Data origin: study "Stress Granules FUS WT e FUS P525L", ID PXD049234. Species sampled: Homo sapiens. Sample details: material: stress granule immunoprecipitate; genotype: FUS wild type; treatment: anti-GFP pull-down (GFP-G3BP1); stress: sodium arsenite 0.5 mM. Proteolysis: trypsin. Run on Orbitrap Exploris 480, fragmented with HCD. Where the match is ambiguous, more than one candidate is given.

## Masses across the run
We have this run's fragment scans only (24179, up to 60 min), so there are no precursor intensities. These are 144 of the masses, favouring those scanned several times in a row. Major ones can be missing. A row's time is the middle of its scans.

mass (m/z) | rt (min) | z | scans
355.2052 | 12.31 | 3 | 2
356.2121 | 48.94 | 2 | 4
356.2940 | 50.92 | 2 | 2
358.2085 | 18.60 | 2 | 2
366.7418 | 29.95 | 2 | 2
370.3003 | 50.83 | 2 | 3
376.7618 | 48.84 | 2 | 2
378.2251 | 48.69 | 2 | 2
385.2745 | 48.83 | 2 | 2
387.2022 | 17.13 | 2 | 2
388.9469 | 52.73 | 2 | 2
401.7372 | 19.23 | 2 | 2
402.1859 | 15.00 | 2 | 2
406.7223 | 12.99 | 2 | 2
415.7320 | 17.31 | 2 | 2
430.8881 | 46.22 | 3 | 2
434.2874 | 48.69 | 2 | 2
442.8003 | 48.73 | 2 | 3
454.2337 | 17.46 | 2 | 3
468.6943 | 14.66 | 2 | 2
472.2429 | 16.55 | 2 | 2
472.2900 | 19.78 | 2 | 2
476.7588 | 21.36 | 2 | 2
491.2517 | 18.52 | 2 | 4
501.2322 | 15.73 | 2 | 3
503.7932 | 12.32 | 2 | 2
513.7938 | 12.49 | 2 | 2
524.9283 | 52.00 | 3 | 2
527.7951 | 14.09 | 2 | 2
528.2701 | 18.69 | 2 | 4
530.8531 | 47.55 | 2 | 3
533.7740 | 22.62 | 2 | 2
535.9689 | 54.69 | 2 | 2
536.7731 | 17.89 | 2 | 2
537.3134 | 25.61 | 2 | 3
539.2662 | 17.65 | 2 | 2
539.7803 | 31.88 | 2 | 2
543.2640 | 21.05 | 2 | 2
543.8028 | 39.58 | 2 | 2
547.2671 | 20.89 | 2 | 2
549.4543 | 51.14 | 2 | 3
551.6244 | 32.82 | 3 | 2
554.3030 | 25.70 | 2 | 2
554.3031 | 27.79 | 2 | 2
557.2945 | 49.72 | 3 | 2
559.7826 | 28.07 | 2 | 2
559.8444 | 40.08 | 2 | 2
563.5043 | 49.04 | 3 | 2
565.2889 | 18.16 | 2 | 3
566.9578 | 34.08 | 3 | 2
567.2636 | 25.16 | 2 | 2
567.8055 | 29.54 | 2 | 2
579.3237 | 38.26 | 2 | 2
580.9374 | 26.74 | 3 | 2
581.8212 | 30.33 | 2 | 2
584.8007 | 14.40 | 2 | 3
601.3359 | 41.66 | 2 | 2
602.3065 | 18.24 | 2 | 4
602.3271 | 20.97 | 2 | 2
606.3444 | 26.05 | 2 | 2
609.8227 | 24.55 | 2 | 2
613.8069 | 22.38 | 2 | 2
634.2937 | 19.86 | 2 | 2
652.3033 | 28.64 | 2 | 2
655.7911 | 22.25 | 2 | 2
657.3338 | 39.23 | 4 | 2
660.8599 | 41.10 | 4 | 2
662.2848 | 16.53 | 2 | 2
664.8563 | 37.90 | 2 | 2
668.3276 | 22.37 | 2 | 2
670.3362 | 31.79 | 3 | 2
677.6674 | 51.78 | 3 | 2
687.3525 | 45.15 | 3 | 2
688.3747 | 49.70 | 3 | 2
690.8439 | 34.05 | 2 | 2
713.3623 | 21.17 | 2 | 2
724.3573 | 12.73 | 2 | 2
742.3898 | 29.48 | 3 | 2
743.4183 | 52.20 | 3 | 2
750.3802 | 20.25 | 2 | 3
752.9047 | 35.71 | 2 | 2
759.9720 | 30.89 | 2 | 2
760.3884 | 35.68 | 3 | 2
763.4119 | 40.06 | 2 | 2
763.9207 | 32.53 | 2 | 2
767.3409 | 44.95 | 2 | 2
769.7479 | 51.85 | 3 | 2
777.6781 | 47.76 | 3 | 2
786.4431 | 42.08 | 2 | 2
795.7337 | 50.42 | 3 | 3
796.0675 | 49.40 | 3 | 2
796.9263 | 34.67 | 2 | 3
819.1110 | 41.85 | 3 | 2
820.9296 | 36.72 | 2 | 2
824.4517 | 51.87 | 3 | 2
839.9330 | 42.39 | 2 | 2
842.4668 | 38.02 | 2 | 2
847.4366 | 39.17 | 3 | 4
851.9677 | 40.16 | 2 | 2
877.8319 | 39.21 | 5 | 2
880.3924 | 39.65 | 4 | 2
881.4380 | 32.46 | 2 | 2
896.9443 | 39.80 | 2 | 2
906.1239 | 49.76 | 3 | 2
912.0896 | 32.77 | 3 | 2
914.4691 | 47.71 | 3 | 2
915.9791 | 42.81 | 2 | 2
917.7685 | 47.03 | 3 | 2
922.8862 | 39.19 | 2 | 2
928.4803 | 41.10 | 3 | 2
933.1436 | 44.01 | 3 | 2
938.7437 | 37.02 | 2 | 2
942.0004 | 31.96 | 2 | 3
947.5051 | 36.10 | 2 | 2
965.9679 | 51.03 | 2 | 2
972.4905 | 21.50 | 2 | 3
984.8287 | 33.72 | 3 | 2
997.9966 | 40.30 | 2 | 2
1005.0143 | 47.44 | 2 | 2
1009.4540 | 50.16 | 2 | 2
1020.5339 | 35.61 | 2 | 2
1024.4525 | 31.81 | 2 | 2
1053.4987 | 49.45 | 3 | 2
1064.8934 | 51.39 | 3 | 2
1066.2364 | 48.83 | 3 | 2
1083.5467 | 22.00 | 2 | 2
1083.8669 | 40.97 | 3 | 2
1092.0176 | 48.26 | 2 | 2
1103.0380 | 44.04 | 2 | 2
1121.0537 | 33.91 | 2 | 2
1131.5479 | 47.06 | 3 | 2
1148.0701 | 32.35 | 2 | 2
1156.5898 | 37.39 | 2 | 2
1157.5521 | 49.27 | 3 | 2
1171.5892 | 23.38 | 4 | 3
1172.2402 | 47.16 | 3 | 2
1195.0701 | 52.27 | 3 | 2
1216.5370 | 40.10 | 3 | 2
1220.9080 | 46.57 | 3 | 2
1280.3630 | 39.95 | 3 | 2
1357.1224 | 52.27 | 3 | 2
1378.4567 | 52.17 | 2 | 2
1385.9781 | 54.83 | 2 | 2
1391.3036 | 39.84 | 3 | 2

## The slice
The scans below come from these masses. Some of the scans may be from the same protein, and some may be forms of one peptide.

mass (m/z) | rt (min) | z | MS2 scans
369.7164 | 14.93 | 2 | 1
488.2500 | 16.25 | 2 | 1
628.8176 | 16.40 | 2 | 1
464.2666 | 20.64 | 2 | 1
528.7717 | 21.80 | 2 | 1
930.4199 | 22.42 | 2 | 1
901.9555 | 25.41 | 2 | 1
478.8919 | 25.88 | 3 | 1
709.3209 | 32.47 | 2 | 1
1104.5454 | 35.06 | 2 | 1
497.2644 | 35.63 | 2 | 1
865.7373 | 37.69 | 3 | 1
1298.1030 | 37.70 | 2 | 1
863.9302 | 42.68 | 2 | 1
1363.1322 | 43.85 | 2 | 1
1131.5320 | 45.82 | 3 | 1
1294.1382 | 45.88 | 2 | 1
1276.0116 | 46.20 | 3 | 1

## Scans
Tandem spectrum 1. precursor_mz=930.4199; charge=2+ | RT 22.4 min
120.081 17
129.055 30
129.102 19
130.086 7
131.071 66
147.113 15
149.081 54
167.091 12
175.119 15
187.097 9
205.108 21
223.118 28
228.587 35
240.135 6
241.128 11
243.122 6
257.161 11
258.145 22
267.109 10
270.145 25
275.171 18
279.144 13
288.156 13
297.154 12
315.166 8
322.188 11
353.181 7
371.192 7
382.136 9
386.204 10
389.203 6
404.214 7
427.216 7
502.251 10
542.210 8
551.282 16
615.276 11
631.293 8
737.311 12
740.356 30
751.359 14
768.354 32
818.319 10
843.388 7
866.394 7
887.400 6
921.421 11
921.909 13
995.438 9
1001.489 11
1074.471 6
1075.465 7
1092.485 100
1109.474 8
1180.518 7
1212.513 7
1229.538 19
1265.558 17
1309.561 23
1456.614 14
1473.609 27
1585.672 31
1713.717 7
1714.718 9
Peak assignments:
147.113  y_1 +K
275.171  y_2 +Q
404.214  y_3 +E
551.282  y_4 +F
751.359  y_6 +AE
866.394  y_7 +D
995.438  y_8 +E
1092.485  y_9 +P
1229.538  y_10 +H
615.276  y_10^2
1473.609  y_12 +DE
737.311  y_12^2
843.388  y_14^2 +LV
288.156  b_3 +SSL
502.251  b_5 +VD
631.293  b_6 +E
768.354  b_7 +H
1109.474  b_10 +PED
1180.518  b_11 +A
1309.561  b_12 +E
1456.614  b_13 +F
1585.672  b_14 +E
1713.717  b_15 +Q
129.102  y_1-H2O
130.086  y_1-NH3
257.161  y_2-H2O
258.145  y_2-NH3
386.204  y_3-H2O
1074.471  y_9-H2O
1075.465  y_9-NH3
1212.513  y_10-NH3
270.145  b_3-H2O
740.356  a_7
921.421  p-H2O^2
921.909  p-NH3^2
267.109  internal EH
382.136  internal DEH
542.210  internal PEDAE
120.081  F immonium
1714.718  b_15+i
Best hit: SSLVDEHPEDAEFEQK - secure
Source protein: Pericentriolar material 1 protein (PCM1, Q15154)

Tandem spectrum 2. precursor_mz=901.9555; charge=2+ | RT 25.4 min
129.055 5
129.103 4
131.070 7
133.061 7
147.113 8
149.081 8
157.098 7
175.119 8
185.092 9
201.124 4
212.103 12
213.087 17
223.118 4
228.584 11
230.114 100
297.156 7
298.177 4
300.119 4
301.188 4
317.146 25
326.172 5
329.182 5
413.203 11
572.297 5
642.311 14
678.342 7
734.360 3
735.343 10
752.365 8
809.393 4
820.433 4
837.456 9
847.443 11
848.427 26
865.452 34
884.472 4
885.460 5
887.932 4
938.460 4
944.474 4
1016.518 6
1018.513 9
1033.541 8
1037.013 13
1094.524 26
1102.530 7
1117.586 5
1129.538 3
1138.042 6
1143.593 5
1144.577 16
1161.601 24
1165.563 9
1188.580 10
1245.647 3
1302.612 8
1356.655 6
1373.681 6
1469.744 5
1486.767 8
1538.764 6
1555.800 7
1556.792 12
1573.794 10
Peak assignments:
133.061  y_1 +N
230.114  y_2 +P
317.146  y_3 +S
642.311  y_6 +PDI
938.460  y_9 +PAQ
329.182  b_3 +QSL
752.365  b_7
865.452  b_8 +L
1033.541  b_10 +PA
1161.601  b_11 +Q
1373.681  b_13 +PD
1486.767  b_14 +I
1573.794  b_15 +S
212.103  y_2-H2O
213.087  y_2-NH3
300.119  y_3-NH3
413.203  y_4-NH3
734.360  b_7-H2O
735.343  b_7-NH3
847.443  b_8-H2O
848.427  b_8-NH3
1016.518  b_10-NH3
1143.593  b_11-H2O
1144.577  b_11-NH3
572.297  b_11-H2O^2
1356.655  b_13-NH3
678.342  b_13-H2O^2
1469.744  b_14-NH3
1555.800  b_15-H2O
301.188  a_3
837.456  a_8
157.098  internal SP-CO
185.092  internal SP
201.124  internal SL
297.156  internal PAQ
298.177  internal ISP
326.172  internal PDI
1556.792  b_15-H2O+i
Best hit: QSLAQSHLPAQPDISPN - secure
Source protein: Citron Rho-interacting kinase (CIT, O14578)

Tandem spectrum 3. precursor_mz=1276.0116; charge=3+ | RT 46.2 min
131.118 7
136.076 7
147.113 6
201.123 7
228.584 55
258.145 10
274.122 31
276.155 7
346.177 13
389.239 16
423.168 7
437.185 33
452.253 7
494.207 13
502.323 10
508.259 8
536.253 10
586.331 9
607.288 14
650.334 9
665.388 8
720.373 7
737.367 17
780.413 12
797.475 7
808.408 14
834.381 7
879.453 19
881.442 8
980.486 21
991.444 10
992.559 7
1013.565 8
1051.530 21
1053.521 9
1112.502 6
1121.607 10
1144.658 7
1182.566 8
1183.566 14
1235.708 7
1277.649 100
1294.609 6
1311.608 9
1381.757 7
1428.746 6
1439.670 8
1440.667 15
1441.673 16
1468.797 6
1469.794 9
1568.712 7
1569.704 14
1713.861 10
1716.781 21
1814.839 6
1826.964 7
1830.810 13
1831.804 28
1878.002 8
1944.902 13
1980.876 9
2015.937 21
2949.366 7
Peak assignments:
147.113  y_1 +K
276.155  y_2 +E
389.239  y_3 +L
502.323  y_4 +I
665.388  y_5 +Y
780.413  y_6 +D
992.559  y_8 +LV
1121.607  y_9 +E
1381.757  y_11 +FL
1468.797  y_12 +S
797.475  b_7
1144.658  b_10 +SFL
258.145  y_2-H2O
1013.565  b_9-H2O
136.076  Y immonium
1469.794  y_12+i
Best hit: LISLEQLSFLVLDEADTLLDESFLELVDYILEK - probable
Source protein: Probable ATP-dependent RNA helicase DDX28 (DDX28, Q9NUL7)
Likely interfering peptide: LC(cam)YVALDFEQEMATAASSSSLEK, charge 2, m/z 1275.59; its peaks: b_2 274.122, b_3 437.185, b_4 536.253, b_5 607.288, y_6 650.334, b_6 720.373, y_7 737.367, y_8 808.408, y_10 980.486, y_11 1051.530, y_12 1182.566, y_13 1311.608, y_14 1439.670, y_15 1568.712, y_17 1830.810

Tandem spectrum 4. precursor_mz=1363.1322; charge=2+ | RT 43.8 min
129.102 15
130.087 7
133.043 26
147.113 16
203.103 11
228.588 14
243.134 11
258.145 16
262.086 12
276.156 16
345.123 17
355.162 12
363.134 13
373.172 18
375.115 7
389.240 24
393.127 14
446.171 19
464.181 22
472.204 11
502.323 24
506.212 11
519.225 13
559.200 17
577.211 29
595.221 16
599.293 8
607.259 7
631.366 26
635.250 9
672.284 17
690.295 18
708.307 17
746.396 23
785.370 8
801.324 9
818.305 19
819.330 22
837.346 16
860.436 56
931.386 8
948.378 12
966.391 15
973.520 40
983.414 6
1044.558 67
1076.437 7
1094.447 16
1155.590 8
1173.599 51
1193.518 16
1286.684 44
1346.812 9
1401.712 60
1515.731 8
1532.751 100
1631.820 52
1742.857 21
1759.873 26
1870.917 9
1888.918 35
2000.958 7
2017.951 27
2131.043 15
Peak assignments:
147.113  y_1 +K
276.156  y_2 +E
389.240  y_3 +L
502.323  y_4 +L
631.366  y_5 +E
746.396  y_6 +D
860.436  y_7 +N
973.520  y_8 +L
1044.558  y_9 +A
1173.599  y_10 +E
1286.684  y_11 +L
1401.712  y_12 +D
1532.751  y_13 +M
1631.820  y_14 +V
1759.873  y_15 +Q
1888.918  y_16 +E
2017.951  y_17 +E
2131.043  y_18 +L
203.103  b_2 +TT
363.134  b_3 +C(cam)
464.181  b_4 +T
595.221  b_5 +M
708.307  b_6 +L
837.346  b_7 +E
966.391  b_8 +E
1094.447  b_9 +Q
1193.518  b_10 +V
129.102  y_1-H2O
130.087  y_1-NH3
258.145  y_2-H2O
1155.590  y_10-H2O
1515.731  y_13-NH3
1742.857  y_15-NH3
1870.917  y_16-H2O
345.123  b_3-H2O
446.171  b_4-H2O
577.211  b_5-H2O
690.295  b_6-H2O
819.330  b_7-H2O
948.378  b_8-H2O
1076.437  b_9-H2O
243.134  internal LE
262.086  internal TC(cam)
375.115  internal C(cam)TM-H2O
393.127  internal C(cam)TM
472.204  internal LNDE
506.212  internal C(cam)TML
133.043  C(cam) immonium
Best hit: TTC(cam)TMLEEQVMDLEALNDELLEK - secure
Source protein: Citron Rho-interacting kinase (CIT, O14578)

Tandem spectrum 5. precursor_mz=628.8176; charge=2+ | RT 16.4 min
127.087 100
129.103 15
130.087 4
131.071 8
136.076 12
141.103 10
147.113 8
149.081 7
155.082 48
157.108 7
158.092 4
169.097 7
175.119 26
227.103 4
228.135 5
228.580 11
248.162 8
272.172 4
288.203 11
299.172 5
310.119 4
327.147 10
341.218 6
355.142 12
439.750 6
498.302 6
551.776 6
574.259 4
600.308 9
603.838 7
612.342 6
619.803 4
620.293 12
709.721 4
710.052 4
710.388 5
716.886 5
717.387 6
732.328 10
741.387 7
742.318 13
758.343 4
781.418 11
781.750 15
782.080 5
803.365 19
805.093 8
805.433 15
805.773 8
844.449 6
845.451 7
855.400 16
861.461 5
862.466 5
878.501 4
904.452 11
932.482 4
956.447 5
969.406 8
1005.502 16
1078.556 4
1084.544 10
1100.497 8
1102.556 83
Peak assignments:
147.113  y_1 +K
248.162  y_2 +T
498.302  y_4 +HI
741.387  y_6 +NE
904.452  y_7 +Y
1005.502  y_8 +T
1102.556  y_9 +P
551.776  y_9^2
600.308  y_10^2 +P
155.082  b_2 +GP
129.103  y_1-H2O
130.087  y_1-NH3
1084.544  y_9-H2O
127.087  a_2
742.318  internal PTYNEH
136.076  Y immonium
Best hit: GPPTYNEHITK - secure
Source protein: Citron Rho-interacting kinase (CIT, O14578)

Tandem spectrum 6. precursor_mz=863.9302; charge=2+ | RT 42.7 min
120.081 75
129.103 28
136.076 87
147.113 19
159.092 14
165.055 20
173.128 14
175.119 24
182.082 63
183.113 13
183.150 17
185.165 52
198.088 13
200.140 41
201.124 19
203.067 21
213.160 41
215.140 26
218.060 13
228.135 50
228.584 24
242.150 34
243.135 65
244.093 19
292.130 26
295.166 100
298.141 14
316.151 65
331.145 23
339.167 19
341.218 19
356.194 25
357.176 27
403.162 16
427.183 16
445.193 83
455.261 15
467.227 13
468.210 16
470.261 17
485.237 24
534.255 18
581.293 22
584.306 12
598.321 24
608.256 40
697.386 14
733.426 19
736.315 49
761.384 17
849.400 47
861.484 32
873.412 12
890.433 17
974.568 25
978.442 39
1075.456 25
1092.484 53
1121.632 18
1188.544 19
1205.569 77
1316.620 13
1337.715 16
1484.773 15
Peak assignments:
182.082  y_1 +Y
295.166  y_2 +L
203.067  b_2 +SD
316.151  b_3 +L
445.193  b_4 +E
608.256  b_5 +Y
736.315  b_6 +Q
849.400  b_7 +L
978.442  b_8 +E
1092.484  b_9 +N
1205.569  b_10 +I
298.141  b_3-H2O
427.183  b_4-H2O
1075.456  b_9-NH3
1188.544  b_10-NH3
185.165  internal VL-CO
200.140  internal NI-CO
213.160  internal VL
215.140  internal LE-CO
228.135  internal NI
242.150  internal QL
243.135  internal LE
244.093  internal EN
292.130  internal YQ
339.167  internal LEN-H2O
341.218  internal IQV
356.194  internal NIQ
357.176  internal LEN
455.261  internal NIQV
470.261  internal LENI
485.237  internal QLEN
534.255  internal LEYQ
136.076  Y immonium
Best hit: SDLEYQLENIQVLY - secure
Source protein: Citron Rho-interacting kinase (CIT, O14578)

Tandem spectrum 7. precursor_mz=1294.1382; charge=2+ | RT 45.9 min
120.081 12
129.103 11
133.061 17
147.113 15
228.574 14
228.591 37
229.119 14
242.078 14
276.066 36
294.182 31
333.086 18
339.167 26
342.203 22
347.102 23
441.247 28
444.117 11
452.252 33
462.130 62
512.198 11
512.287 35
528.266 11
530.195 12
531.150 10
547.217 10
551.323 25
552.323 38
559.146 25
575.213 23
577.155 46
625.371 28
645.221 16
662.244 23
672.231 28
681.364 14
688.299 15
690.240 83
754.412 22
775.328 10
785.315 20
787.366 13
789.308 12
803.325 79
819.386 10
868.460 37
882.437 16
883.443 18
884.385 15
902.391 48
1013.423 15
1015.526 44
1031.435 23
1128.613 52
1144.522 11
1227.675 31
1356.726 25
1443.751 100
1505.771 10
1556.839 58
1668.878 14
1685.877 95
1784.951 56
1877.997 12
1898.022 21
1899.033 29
Peak assignments:
147.113  y_1 +K
294.182  y_2 +F
441.247  y_3 +F
512.287  y_4 +A
625.371  y_5 +L
754.412  y_6 +E
868.460  y_7 +N
1015.526  y_8 +F
1128.613  y_9 +L
1227.675  y_10 +V
1356.726  y_11 +E
1443.751  y_12 +S
1556.839  y_13 +I
1685.877  y_14 +E
1784.951  y_15 +V
1898.022  y_16 +L
276.066  b_2 +DC(cam)
333.086  b_3 +G
462.130  b_4 +E
577.155  b_5 +D
690.240  b_6 +L
803.325  b_7 +L
902.391  b_8 +V
1031.435  b_9 +E
1144.522  b_10 +I
129.103  y_1-H2O
444.117  b_4-H2O
559.146  b_5-H2O
672.231  b_6-H2O
785.315  b_7-H2O
884.385  b_8-H2O
1013.423  b_9-H2O
662.244  a_6
775.328  a_7
229.119  internal DL
342.203  internal DLL
347.102  internal C(cam)GE
120.081  F immonium
1899.033  y_16+i
Best hit: DC(cam)GEDLLVEISEVLFNELAFFK - secure
Source protein: Pericentriolar material 1 protein (PCM1, Q15154)

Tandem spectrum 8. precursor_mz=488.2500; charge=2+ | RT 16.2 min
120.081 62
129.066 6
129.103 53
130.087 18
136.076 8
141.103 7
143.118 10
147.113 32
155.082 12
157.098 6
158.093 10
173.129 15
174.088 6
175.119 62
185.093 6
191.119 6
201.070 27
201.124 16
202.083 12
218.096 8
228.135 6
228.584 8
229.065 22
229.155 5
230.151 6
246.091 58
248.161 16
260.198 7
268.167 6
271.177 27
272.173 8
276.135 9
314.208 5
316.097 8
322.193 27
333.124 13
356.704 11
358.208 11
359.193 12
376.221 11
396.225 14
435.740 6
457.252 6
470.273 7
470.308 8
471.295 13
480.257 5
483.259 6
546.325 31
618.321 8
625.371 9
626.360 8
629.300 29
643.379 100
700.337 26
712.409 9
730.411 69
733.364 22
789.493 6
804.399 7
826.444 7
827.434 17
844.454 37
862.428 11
Peak assignments:
147.113  y_1 +K
248.161  y_2 +T
376.221  y_3 +Q
546.325  y_5 +GL
643.379  y_6 +P
322.193  y_6^2
730.411  y_7 +S
844.454  y_8 +N
246.091  b_2 +MN
333.124  b_3 +S
129.103  y_1-H2O
130.087  y_1-NH3
230.151  y_2-H2O
358.208  y_3-H2O
359.193  y_3-NH3
471.295  y_4-H2O
625.371  y_6-H2O
356.704  y_7-H2O^2
826.444  y_8-H2O
827.434  y_8-NH3
229.065  b_2-NH3
316.097  b_3-NH3
218.096  a_2
155.082  internal PG
157.098  internal SP-CO
174.088  internal NS-CO
185.093  internal SP
202.083  internal NS
268.167  internal PGL
396.225  internal PGLQ
Best hit: MNSPGLQTK - secure
Source protein: Citron Rho-interacting kinase (CIT, O14578)

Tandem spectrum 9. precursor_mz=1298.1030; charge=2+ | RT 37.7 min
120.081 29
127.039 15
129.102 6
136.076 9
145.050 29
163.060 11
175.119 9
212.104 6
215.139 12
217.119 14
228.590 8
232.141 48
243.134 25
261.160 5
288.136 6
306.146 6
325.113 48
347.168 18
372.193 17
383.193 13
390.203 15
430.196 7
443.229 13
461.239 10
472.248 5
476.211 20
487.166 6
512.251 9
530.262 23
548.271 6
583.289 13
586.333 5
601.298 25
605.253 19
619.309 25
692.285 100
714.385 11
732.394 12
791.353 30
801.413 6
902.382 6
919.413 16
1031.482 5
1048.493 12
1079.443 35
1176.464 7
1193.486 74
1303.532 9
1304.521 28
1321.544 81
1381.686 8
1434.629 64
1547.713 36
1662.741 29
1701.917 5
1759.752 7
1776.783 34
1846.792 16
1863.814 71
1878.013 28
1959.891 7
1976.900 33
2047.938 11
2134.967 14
Peak assignments:
175.119  y_1 +R
232.141  y_2 +G
347.168  y_3 +D
476.211  y_4 +E
605.253  y_5 +E
692.285  y_6 +S
791.353  y_7 +V
919.413  y_8 +Q
1079.443  y_9 +C(cam)
1193.486  y_10 +N
1321.544  y_11 +Q
1434.629  y_12 +L
1547.713  y_13 +L
1662.741  y_14 +D
1776.783  y_15 +N
1863.814  y_16 +S
1976.900  y_17 +L
2047.938  y_18 +A
2134.967  y_19 +S
243.134  b_2 +EL
390.203  b_3 +F
461.239  b_4 +A
548.271  b_5 +S
619.309  b_6 +A
732.394  b_7 +L
1048.493  b_10 +SND
902.382  y_8-NH3
1176.464  y_10-NH3
1303.532  y_11-H2O
1304.521  y_11-NH3
1759.752  y_15-NH3
1846.792  y_16-NH3
372.193  b_3-H2O
443.229  b_4-H2O
530.262  b_5-H2O
601.298  b_6-H2O
714.385  b_7-H2O
801.413  b_8-H2O
215.139  a_2
261.160  internal LF
288.136  internal FAS-H2O
306.146  internal FAS
430.196  internal LSND
120.081  F immonium
Best hit: ELFASALSNDLLQNC(cam)QVSEEDGR - secure
Source protein: Pericentriolar material 1 protein (PCM1, Q15154)

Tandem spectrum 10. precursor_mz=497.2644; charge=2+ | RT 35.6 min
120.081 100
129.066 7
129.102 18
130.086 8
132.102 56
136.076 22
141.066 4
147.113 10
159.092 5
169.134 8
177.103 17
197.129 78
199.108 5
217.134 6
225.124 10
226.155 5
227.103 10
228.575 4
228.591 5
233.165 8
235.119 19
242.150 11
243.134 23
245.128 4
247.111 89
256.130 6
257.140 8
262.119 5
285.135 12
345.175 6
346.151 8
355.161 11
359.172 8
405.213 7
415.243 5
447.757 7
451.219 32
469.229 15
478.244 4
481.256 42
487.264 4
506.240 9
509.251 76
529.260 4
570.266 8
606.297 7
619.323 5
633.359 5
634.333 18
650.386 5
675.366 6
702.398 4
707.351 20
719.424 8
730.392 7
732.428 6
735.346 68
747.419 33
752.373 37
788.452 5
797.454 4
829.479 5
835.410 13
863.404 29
Peak assignments:
247.111  y_2 +PM
226.155  b_2 +KP
487.264  b_4 +FN
634.333  b_5 +F
747.419  b_6 +L
730.392  b_6-NH3
719.424  a_6
359.172  internal PFN
506.240  internal PFNF
619.323  internal PFNFL
120.081  F immonium
Best hit: KPFNFLPM - probable
Source protein: Pericentriolar material 1 protein (PCM1, Q15154)

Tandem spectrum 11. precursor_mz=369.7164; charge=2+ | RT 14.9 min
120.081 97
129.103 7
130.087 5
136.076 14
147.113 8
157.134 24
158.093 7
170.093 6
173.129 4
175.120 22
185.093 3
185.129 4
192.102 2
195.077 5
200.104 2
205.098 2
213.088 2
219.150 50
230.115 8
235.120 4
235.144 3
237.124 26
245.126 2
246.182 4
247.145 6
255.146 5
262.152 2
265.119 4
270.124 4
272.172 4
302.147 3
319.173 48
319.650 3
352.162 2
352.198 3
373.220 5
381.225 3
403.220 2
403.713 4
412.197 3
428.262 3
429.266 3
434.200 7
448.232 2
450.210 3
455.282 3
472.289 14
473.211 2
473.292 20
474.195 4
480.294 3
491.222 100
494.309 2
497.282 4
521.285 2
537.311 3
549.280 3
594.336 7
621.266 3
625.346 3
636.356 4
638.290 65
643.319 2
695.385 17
Peak assignments: none made
Best hit: no confident match

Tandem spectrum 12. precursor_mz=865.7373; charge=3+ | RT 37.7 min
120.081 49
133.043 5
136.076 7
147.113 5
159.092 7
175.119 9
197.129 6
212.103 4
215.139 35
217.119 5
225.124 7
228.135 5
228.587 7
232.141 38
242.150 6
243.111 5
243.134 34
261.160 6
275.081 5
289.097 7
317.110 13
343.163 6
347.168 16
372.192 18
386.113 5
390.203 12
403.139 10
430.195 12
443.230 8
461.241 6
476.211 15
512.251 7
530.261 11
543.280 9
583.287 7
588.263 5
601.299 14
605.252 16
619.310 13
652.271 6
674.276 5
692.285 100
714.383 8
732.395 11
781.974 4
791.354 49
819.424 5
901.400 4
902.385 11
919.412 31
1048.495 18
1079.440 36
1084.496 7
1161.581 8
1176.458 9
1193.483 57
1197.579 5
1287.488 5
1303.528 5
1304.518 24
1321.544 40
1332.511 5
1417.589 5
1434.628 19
The same neutral mass as scan 9, at another charge and at about the same time. The peaks in common include that scan's y_5, y_6, y_7, y_8, y_9, y_10, y_11 and y_12.
Peak assignments:
175.119  y_1 +R
232.141  y_2 +G
347.168  y_3 +D
476.211  y_4 +E
605.252  y_5 +E
692.285  y_6 +S
791.354  y_7 +V
919.412  y_8 +Q
1079.440  y_9 +C(cam)
1193.483  y_10 +N
1321.544  y_11 +Q
1434.628  y_12 +L
243.134  b_2 +EL
390.203  b_3 +F
461.241  b_4 +A
619.310  b_6 +SA
732.395  b_7 +L
819.424  b_8 +S
1048.495  b_10 +ND
1161.581  b_11 +L
674.276  y_6-H2O
901.400  y_8-H2O
902.385  y_8-NH3
1176.458  y_10-NH3
1303.528  y_11-H2O
1304.518  y_11-NH3
652.271  y_11-H2O^2
225.124  b_2-H2O
372.192  b_3-H2O
443.230  b_4-H2O
530.261  b_5-H2O
601.299  b_6-H2O
714.383  b_7-H2O
215.139  a_2
228.135  internal QV
242.150  internal LQ
243.111  internal QN
261.160  internal LF
275.081  internal NC(cam)
289.097  internal C(cam)Q
317.110  internal SND
343.163  internal NDL
403.139  internal QNC(cam)
430.195  internal LSND
120.081  F immonium
133.043  C(cam) immonium
Best hit: ELFASALSNDLLQNC(cam)QVSEEDGR - secure
Source protein: Pericentriolar material 1 protein (PCM1, Q15154)

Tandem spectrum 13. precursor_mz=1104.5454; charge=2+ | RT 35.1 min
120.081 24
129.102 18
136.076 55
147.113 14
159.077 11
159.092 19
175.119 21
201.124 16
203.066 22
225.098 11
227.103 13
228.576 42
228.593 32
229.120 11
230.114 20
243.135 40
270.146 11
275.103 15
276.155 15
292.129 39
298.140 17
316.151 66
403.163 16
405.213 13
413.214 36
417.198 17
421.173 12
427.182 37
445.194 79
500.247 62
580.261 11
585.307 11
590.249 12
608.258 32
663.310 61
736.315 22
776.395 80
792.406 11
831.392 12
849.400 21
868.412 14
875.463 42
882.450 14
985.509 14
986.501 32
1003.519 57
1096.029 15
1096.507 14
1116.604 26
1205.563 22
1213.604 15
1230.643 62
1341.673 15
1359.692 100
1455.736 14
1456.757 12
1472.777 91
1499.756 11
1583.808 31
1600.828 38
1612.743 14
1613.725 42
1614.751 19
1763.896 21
Against scan 6, this peptide measures about 481.23 Da heavier. The peaks in common include scan 6's b_2, b_3, b_4, b_5, b_6, b_7 and b_10. Shifted by that mass: scan 6's y_1 to 663.310 (y_5 here), y_2 to 776.395 (y_6 here).
Peak assignments:
147.113  y_1 +K
276.155  y_2 +E
413.214  y_3 +H
500.247  y_4 +S
663.310  y_5 +Y
776.395  y_6 +L
875.463  y_7 +V
1003.519  y_8 +Q
1116.604  y_9 +I
1230.643  y_10 +N
1359.692  y_11 +E
1472.777  y_12 +L
1600.828  y_13 +Q
1763.896  y_14 +Y
882.450  y_14^2
203.066  b_2 +SD
316.151  b_3 +L
445.194  b_4 +E
608.258  b_5 +Y
736.315  b_6 +Q
849.400  b_7 +L
1205.563  b_10 +ENI
129.102  y_1-H2O
985.509  y_8-H2O
986.501  y_8-NH3
1341.673  y_11-H2O
1455.736  y_12-NH3
1583.808  y_13-NH3
792.406  y_13-NH3^2
298.140  b_3-H2O
427.182  b_4-H2O
590.249  b_5-H2O
831.392  b_7-H2O
417.198  a_4
580.261  a_5
1096.029  p-NH3^2
201.124  internal DL-CO
225.098  internal SH
229.120  internal DL
243.135  internal LE
292.129  internal YQ
403.163  internal EYQ-H2O
405.213  internal YQL
421.173  internal EYQ
136.076  Y immonium
Best hit: SDLEYQLENIQVLYSHEK - secure
Source protein: Citron Rho-interacting kinase (CIT, O14578)

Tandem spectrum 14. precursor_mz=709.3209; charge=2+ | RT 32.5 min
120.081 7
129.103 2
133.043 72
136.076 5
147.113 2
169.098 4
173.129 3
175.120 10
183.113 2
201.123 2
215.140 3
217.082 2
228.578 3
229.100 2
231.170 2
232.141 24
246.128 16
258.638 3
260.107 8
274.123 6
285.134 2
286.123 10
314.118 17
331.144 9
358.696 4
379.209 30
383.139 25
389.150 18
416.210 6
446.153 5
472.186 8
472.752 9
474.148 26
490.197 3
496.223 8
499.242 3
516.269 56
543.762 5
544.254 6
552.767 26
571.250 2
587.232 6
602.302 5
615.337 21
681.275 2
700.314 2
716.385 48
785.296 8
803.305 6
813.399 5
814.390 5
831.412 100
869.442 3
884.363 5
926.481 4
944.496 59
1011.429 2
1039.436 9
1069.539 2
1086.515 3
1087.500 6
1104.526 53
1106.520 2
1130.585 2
Peak assignments:
175.120  y_1 +R
232.141  y_2 +G
379.209  y_3 +F
516.269  y_4 +H
615.337  y_5 +V
716.385  y_6 +T
358.696  y_6^2
831.412  y_7 +D
416.210  y_7^2
944.496  y_8 +L
472.752  y_8^2
1104.526  y_9 +C(cam)
552.767  y_9^2
602.302  y_10^2 +V
314.118  b_3 +C(pyrocam)AV
474.148  b_4 +C(cam)
587.232  b_5 +L
803.305  b_7 +DT
1039.436  b_9 +VH
499.242  y_4-NH3
813.399  y_7-H2O
814.390  y_7-NH3
926.481  y_8-H2O
1086.515  y_9-H2O
1087.500  y_9-NH3
543.762  y_9-H2O^2
544.254  y_9-NH3^2
785.296  b_7-H2O
884.363  b_8-H2O
286.123  a_3
446.153  a_4
700.314  p-H2O^2
173.129  internal TV-CO
183.113  internal TV-H2O
201.123  internal TV
217.082  internal DT
246.128  internal C(cam)L-CO
260.107  internal VC(cam)
274.123  internal C(cam)L
285.134  internal HF
331.144  internal AVC(cam)
389.150  internal C(cam)LD
490.197  internal C(cam)LDT
120.081  F immonium
133.043  C(cam) immonium
Best hit: C(pyrocam)AVC(cam)LDTVHFGR - favoured
Source protein: Citron Rho-interacting kinase (CIT, O14578), if the peptide is right

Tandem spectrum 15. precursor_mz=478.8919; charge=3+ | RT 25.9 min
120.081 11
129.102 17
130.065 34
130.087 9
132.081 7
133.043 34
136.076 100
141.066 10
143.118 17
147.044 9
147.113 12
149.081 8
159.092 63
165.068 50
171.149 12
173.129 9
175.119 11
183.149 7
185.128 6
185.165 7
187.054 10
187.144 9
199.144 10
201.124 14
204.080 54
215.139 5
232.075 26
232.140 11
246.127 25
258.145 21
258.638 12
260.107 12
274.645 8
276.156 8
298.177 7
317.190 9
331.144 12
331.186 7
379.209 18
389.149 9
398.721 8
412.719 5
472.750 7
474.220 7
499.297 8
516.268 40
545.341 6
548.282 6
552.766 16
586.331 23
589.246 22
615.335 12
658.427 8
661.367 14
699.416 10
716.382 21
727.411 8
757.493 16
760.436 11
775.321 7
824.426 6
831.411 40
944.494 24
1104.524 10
Peak assignments:
175.119  y_1 +R
232.140  y_2 +G
379.209  y_3 +F
516.268  y_4 +H
258.638  y_4^2
615.335  y_5 +V
716.382  y_6 +T
831.411  y_7 +D
944.494  y_8 +L
472.750  y_8^2
1104.524  y_9 +C(cam)
552.766  y_9^2
232.075  b_2 +C(cam)A
331.144  b_3 +V
133.043  a_1
204.080  a_2
389.149  internal C(cam)LD
120.081  F immonium
Best hit: C(cam)AVC(cam)LDTVHFGR - secure
Source protein: Citron Rho-interacting kinase (CIT, O14578)

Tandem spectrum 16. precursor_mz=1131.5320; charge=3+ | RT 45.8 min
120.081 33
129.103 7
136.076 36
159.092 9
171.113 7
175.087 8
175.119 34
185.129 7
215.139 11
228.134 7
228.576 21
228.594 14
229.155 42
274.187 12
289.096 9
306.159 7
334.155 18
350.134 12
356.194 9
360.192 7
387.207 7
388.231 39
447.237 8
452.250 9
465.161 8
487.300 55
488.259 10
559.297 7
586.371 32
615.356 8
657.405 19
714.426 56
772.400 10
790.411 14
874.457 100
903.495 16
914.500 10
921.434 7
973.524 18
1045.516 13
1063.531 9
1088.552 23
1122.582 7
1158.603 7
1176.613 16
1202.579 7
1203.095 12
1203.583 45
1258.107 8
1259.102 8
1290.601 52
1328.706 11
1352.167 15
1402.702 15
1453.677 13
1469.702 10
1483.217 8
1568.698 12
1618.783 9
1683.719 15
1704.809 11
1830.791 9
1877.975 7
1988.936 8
Peak assignments:
175.119  y_1 +R
274.187  y_2 +V
388.231  y_3 +N
487.300  y_4 +V
586.371  y_5 +V
657.405  y_6 +A
714.426  y_7 +G
874.457  y_8 +C(cam)
973.524  y_9 +V
1088.552  y_10 +D
1203.583  y_11 +D
1290.601  y_12 +S
1453.677  y_13 +Y
1568.698  y_14 +D
1683.719  y_15 +D
1830.791  y_16 +F
334.155  b_2 +FW
447.237  b_3 +L
790.411  b_6 +ETL
903.495  b_7 +L
1063.531  b_8 +C(cam)
1176.613  b_9 +L
772.400  b_6-H2O
1045.516  b_8-H2O
1158.603  b_9-H2O
1328.706  b_11-H2O
306.159  a_2
171.113  internal IG
215.139  internal TL
228.134  internal GAV
289.096  internal C(cam)GA
350.134  internal SFD
387.207  internal LLC(cam)
465.161  internal SFDD
120.081  F immonium
136.076  Y immonium
159.092  W immonium
Best hit: FWLETLLC(cam)LIGESFDDYSDDVC(cam)GAVVNVR - secure
Source protein: Eukaryotic translation initiation factor 4E (EIF4E, P06730)

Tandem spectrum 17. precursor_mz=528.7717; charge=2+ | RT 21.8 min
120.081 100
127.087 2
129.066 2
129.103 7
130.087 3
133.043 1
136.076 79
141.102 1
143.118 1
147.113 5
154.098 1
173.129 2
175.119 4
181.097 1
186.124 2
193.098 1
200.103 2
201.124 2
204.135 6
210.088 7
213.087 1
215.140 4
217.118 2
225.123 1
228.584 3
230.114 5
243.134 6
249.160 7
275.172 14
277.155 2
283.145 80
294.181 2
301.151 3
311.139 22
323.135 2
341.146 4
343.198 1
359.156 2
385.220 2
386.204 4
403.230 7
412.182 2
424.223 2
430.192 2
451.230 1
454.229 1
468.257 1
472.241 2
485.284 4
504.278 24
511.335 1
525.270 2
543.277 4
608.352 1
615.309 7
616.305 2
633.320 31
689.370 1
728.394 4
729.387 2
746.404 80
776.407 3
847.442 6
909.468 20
Peak assignments:
147.113  y_1 +K
204.135  y_2 +G
275.172  y_3 +A
403.230  y_4 +Q
504.278  y_5 +T
633.320  y_6 +E
746.404  y_7 +L
909.468  y_8 +Y
311.139  b_2 +FY
424.223  b_3 +L
129.103  y_1-H2O
130.087  y_1-NH3
186.124  y_2-H2O
385.220  y_4-H2O
386.204  y_4-NH3
615.309  y_6-H2O
728.394  y_7-H2O
283.145  a_2
129.066  internal AG
200.103  internal QA
215.140  internal LE-CO
225.123  internal LE-H2O
230.114  internal TQ
243.134  internal LE
249.160  internal YL-CO
277.155  internal YL
301.151  internal TQA
341.146  internal ETQ-H2O
359.156  internal ETQ
430.192  internal ETQA
472.241  internal LETQ
120.081  F immonium
136.076  Y immonium
Best hit: FYLETQAGK - secure
Source protein: Citron Rho-interacting kinase (CIT, O14578)

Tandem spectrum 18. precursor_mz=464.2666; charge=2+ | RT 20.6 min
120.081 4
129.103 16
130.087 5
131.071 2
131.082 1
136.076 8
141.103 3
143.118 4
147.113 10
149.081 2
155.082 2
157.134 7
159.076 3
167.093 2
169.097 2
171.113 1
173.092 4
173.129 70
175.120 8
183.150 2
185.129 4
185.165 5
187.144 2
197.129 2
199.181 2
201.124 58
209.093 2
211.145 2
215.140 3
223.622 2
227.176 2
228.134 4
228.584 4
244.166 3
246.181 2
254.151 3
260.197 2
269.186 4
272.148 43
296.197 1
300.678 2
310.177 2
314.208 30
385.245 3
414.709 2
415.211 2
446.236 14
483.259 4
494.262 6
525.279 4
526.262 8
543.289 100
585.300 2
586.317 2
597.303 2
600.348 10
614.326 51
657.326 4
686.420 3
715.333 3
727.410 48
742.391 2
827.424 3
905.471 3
Peak assignments:
175.120  y_1 +R
446.236  y_4 +PSS
223.622  y_4^2
543.289  y_5 +P
272.148  y_5^2
614.326  y_6 +A
727.410  y_7 +L
201.124  b_2 +SL
314.208  b_3 +L
385.245  b_4 +A
525.279  y_5-H2O
526.262  y_5-NH3
597.303  y_6-NH3
296.197  b_3-H2O
173.129  a_2
141.103  internal AP-CO
157.134  internal LA-CO
169.097  internal AP
185.129  internal LA
199.181  internal LL-CO
227.176  internal LL
Best hit: SLLAPPSSR - secure
Source protein: Citron Rho-interacting kinase (CIT, O14578)

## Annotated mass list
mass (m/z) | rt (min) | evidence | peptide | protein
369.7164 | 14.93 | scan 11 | unknown | -
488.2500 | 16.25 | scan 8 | MNSPGLQTK | CIT
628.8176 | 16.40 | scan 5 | GPPTYNEHITK | CIT
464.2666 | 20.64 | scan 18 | SLLAPPSSR | CIT
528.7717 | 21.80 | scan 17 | FYLETQAGK | CIT
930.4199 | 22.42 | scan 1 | SSLVDEHPEDAEFEQK | PCM1
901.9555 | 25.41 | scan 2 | QSLAQSHLPAQPDISPN | CIT
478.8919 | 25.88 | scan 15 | C(cam)AVC(cam)LDTVHFGR | CIT
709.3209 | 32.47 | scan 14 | C(pyrocam)AVC(cam)LDTVHFGR (uncertain) | CIT, if the peptide is right
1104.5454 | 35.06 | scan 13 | SDLEYQLENIQVLYSHEK | CIT
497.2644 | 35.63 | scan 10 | KPFNFLPM | PCM1
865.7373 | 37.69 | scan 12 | ELFASALSNDLLQNC(cam)QVSEEDGR | PCM1
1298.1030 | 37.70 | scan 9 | ELFASALSNDLLQNC(cam)QVSEEDGR | PCM1
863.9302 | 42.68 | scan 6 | SDLEYQLENIQVLY | CIT
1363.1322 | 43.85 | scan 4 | TTC(cam)TMLEEQVMDLEALNDELLEK | CIT
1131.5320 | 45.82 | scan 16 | FWLETLLC(cam)LIGESFDDYSDDVC(cam)GAVVNVR | EIF4E
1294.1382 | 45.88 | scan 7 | DC(cam)GEDLLVEISEVLFNELAFFK | PCM1
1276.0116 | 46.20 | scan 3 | LISLEQLSFLVLDEADTLLDESFLELVDYILEK | DDX28

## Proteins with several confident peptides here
- Scans 1, 7, 9, 10 and 12: 4 peptides of Pericentriolar material 1 protein (PCM1, Q15154). These scans cover residues 139-146, 173-195, 643-658 and 1667-1688 of its 2024 residues.
- Scans 2, 4, 5, 6, 8, 13, 15, 17 and 18: 9 peptides of Citron Rho-interacting kinase (CIT, O14578). These scans cover residues 817-825, 1017-1039, 1192-1209, 1331-1339, 1376-1387, 1430-1438, 1664-1680 and 1925-1935 of its 2027 residues. Scan 14 may belong here too.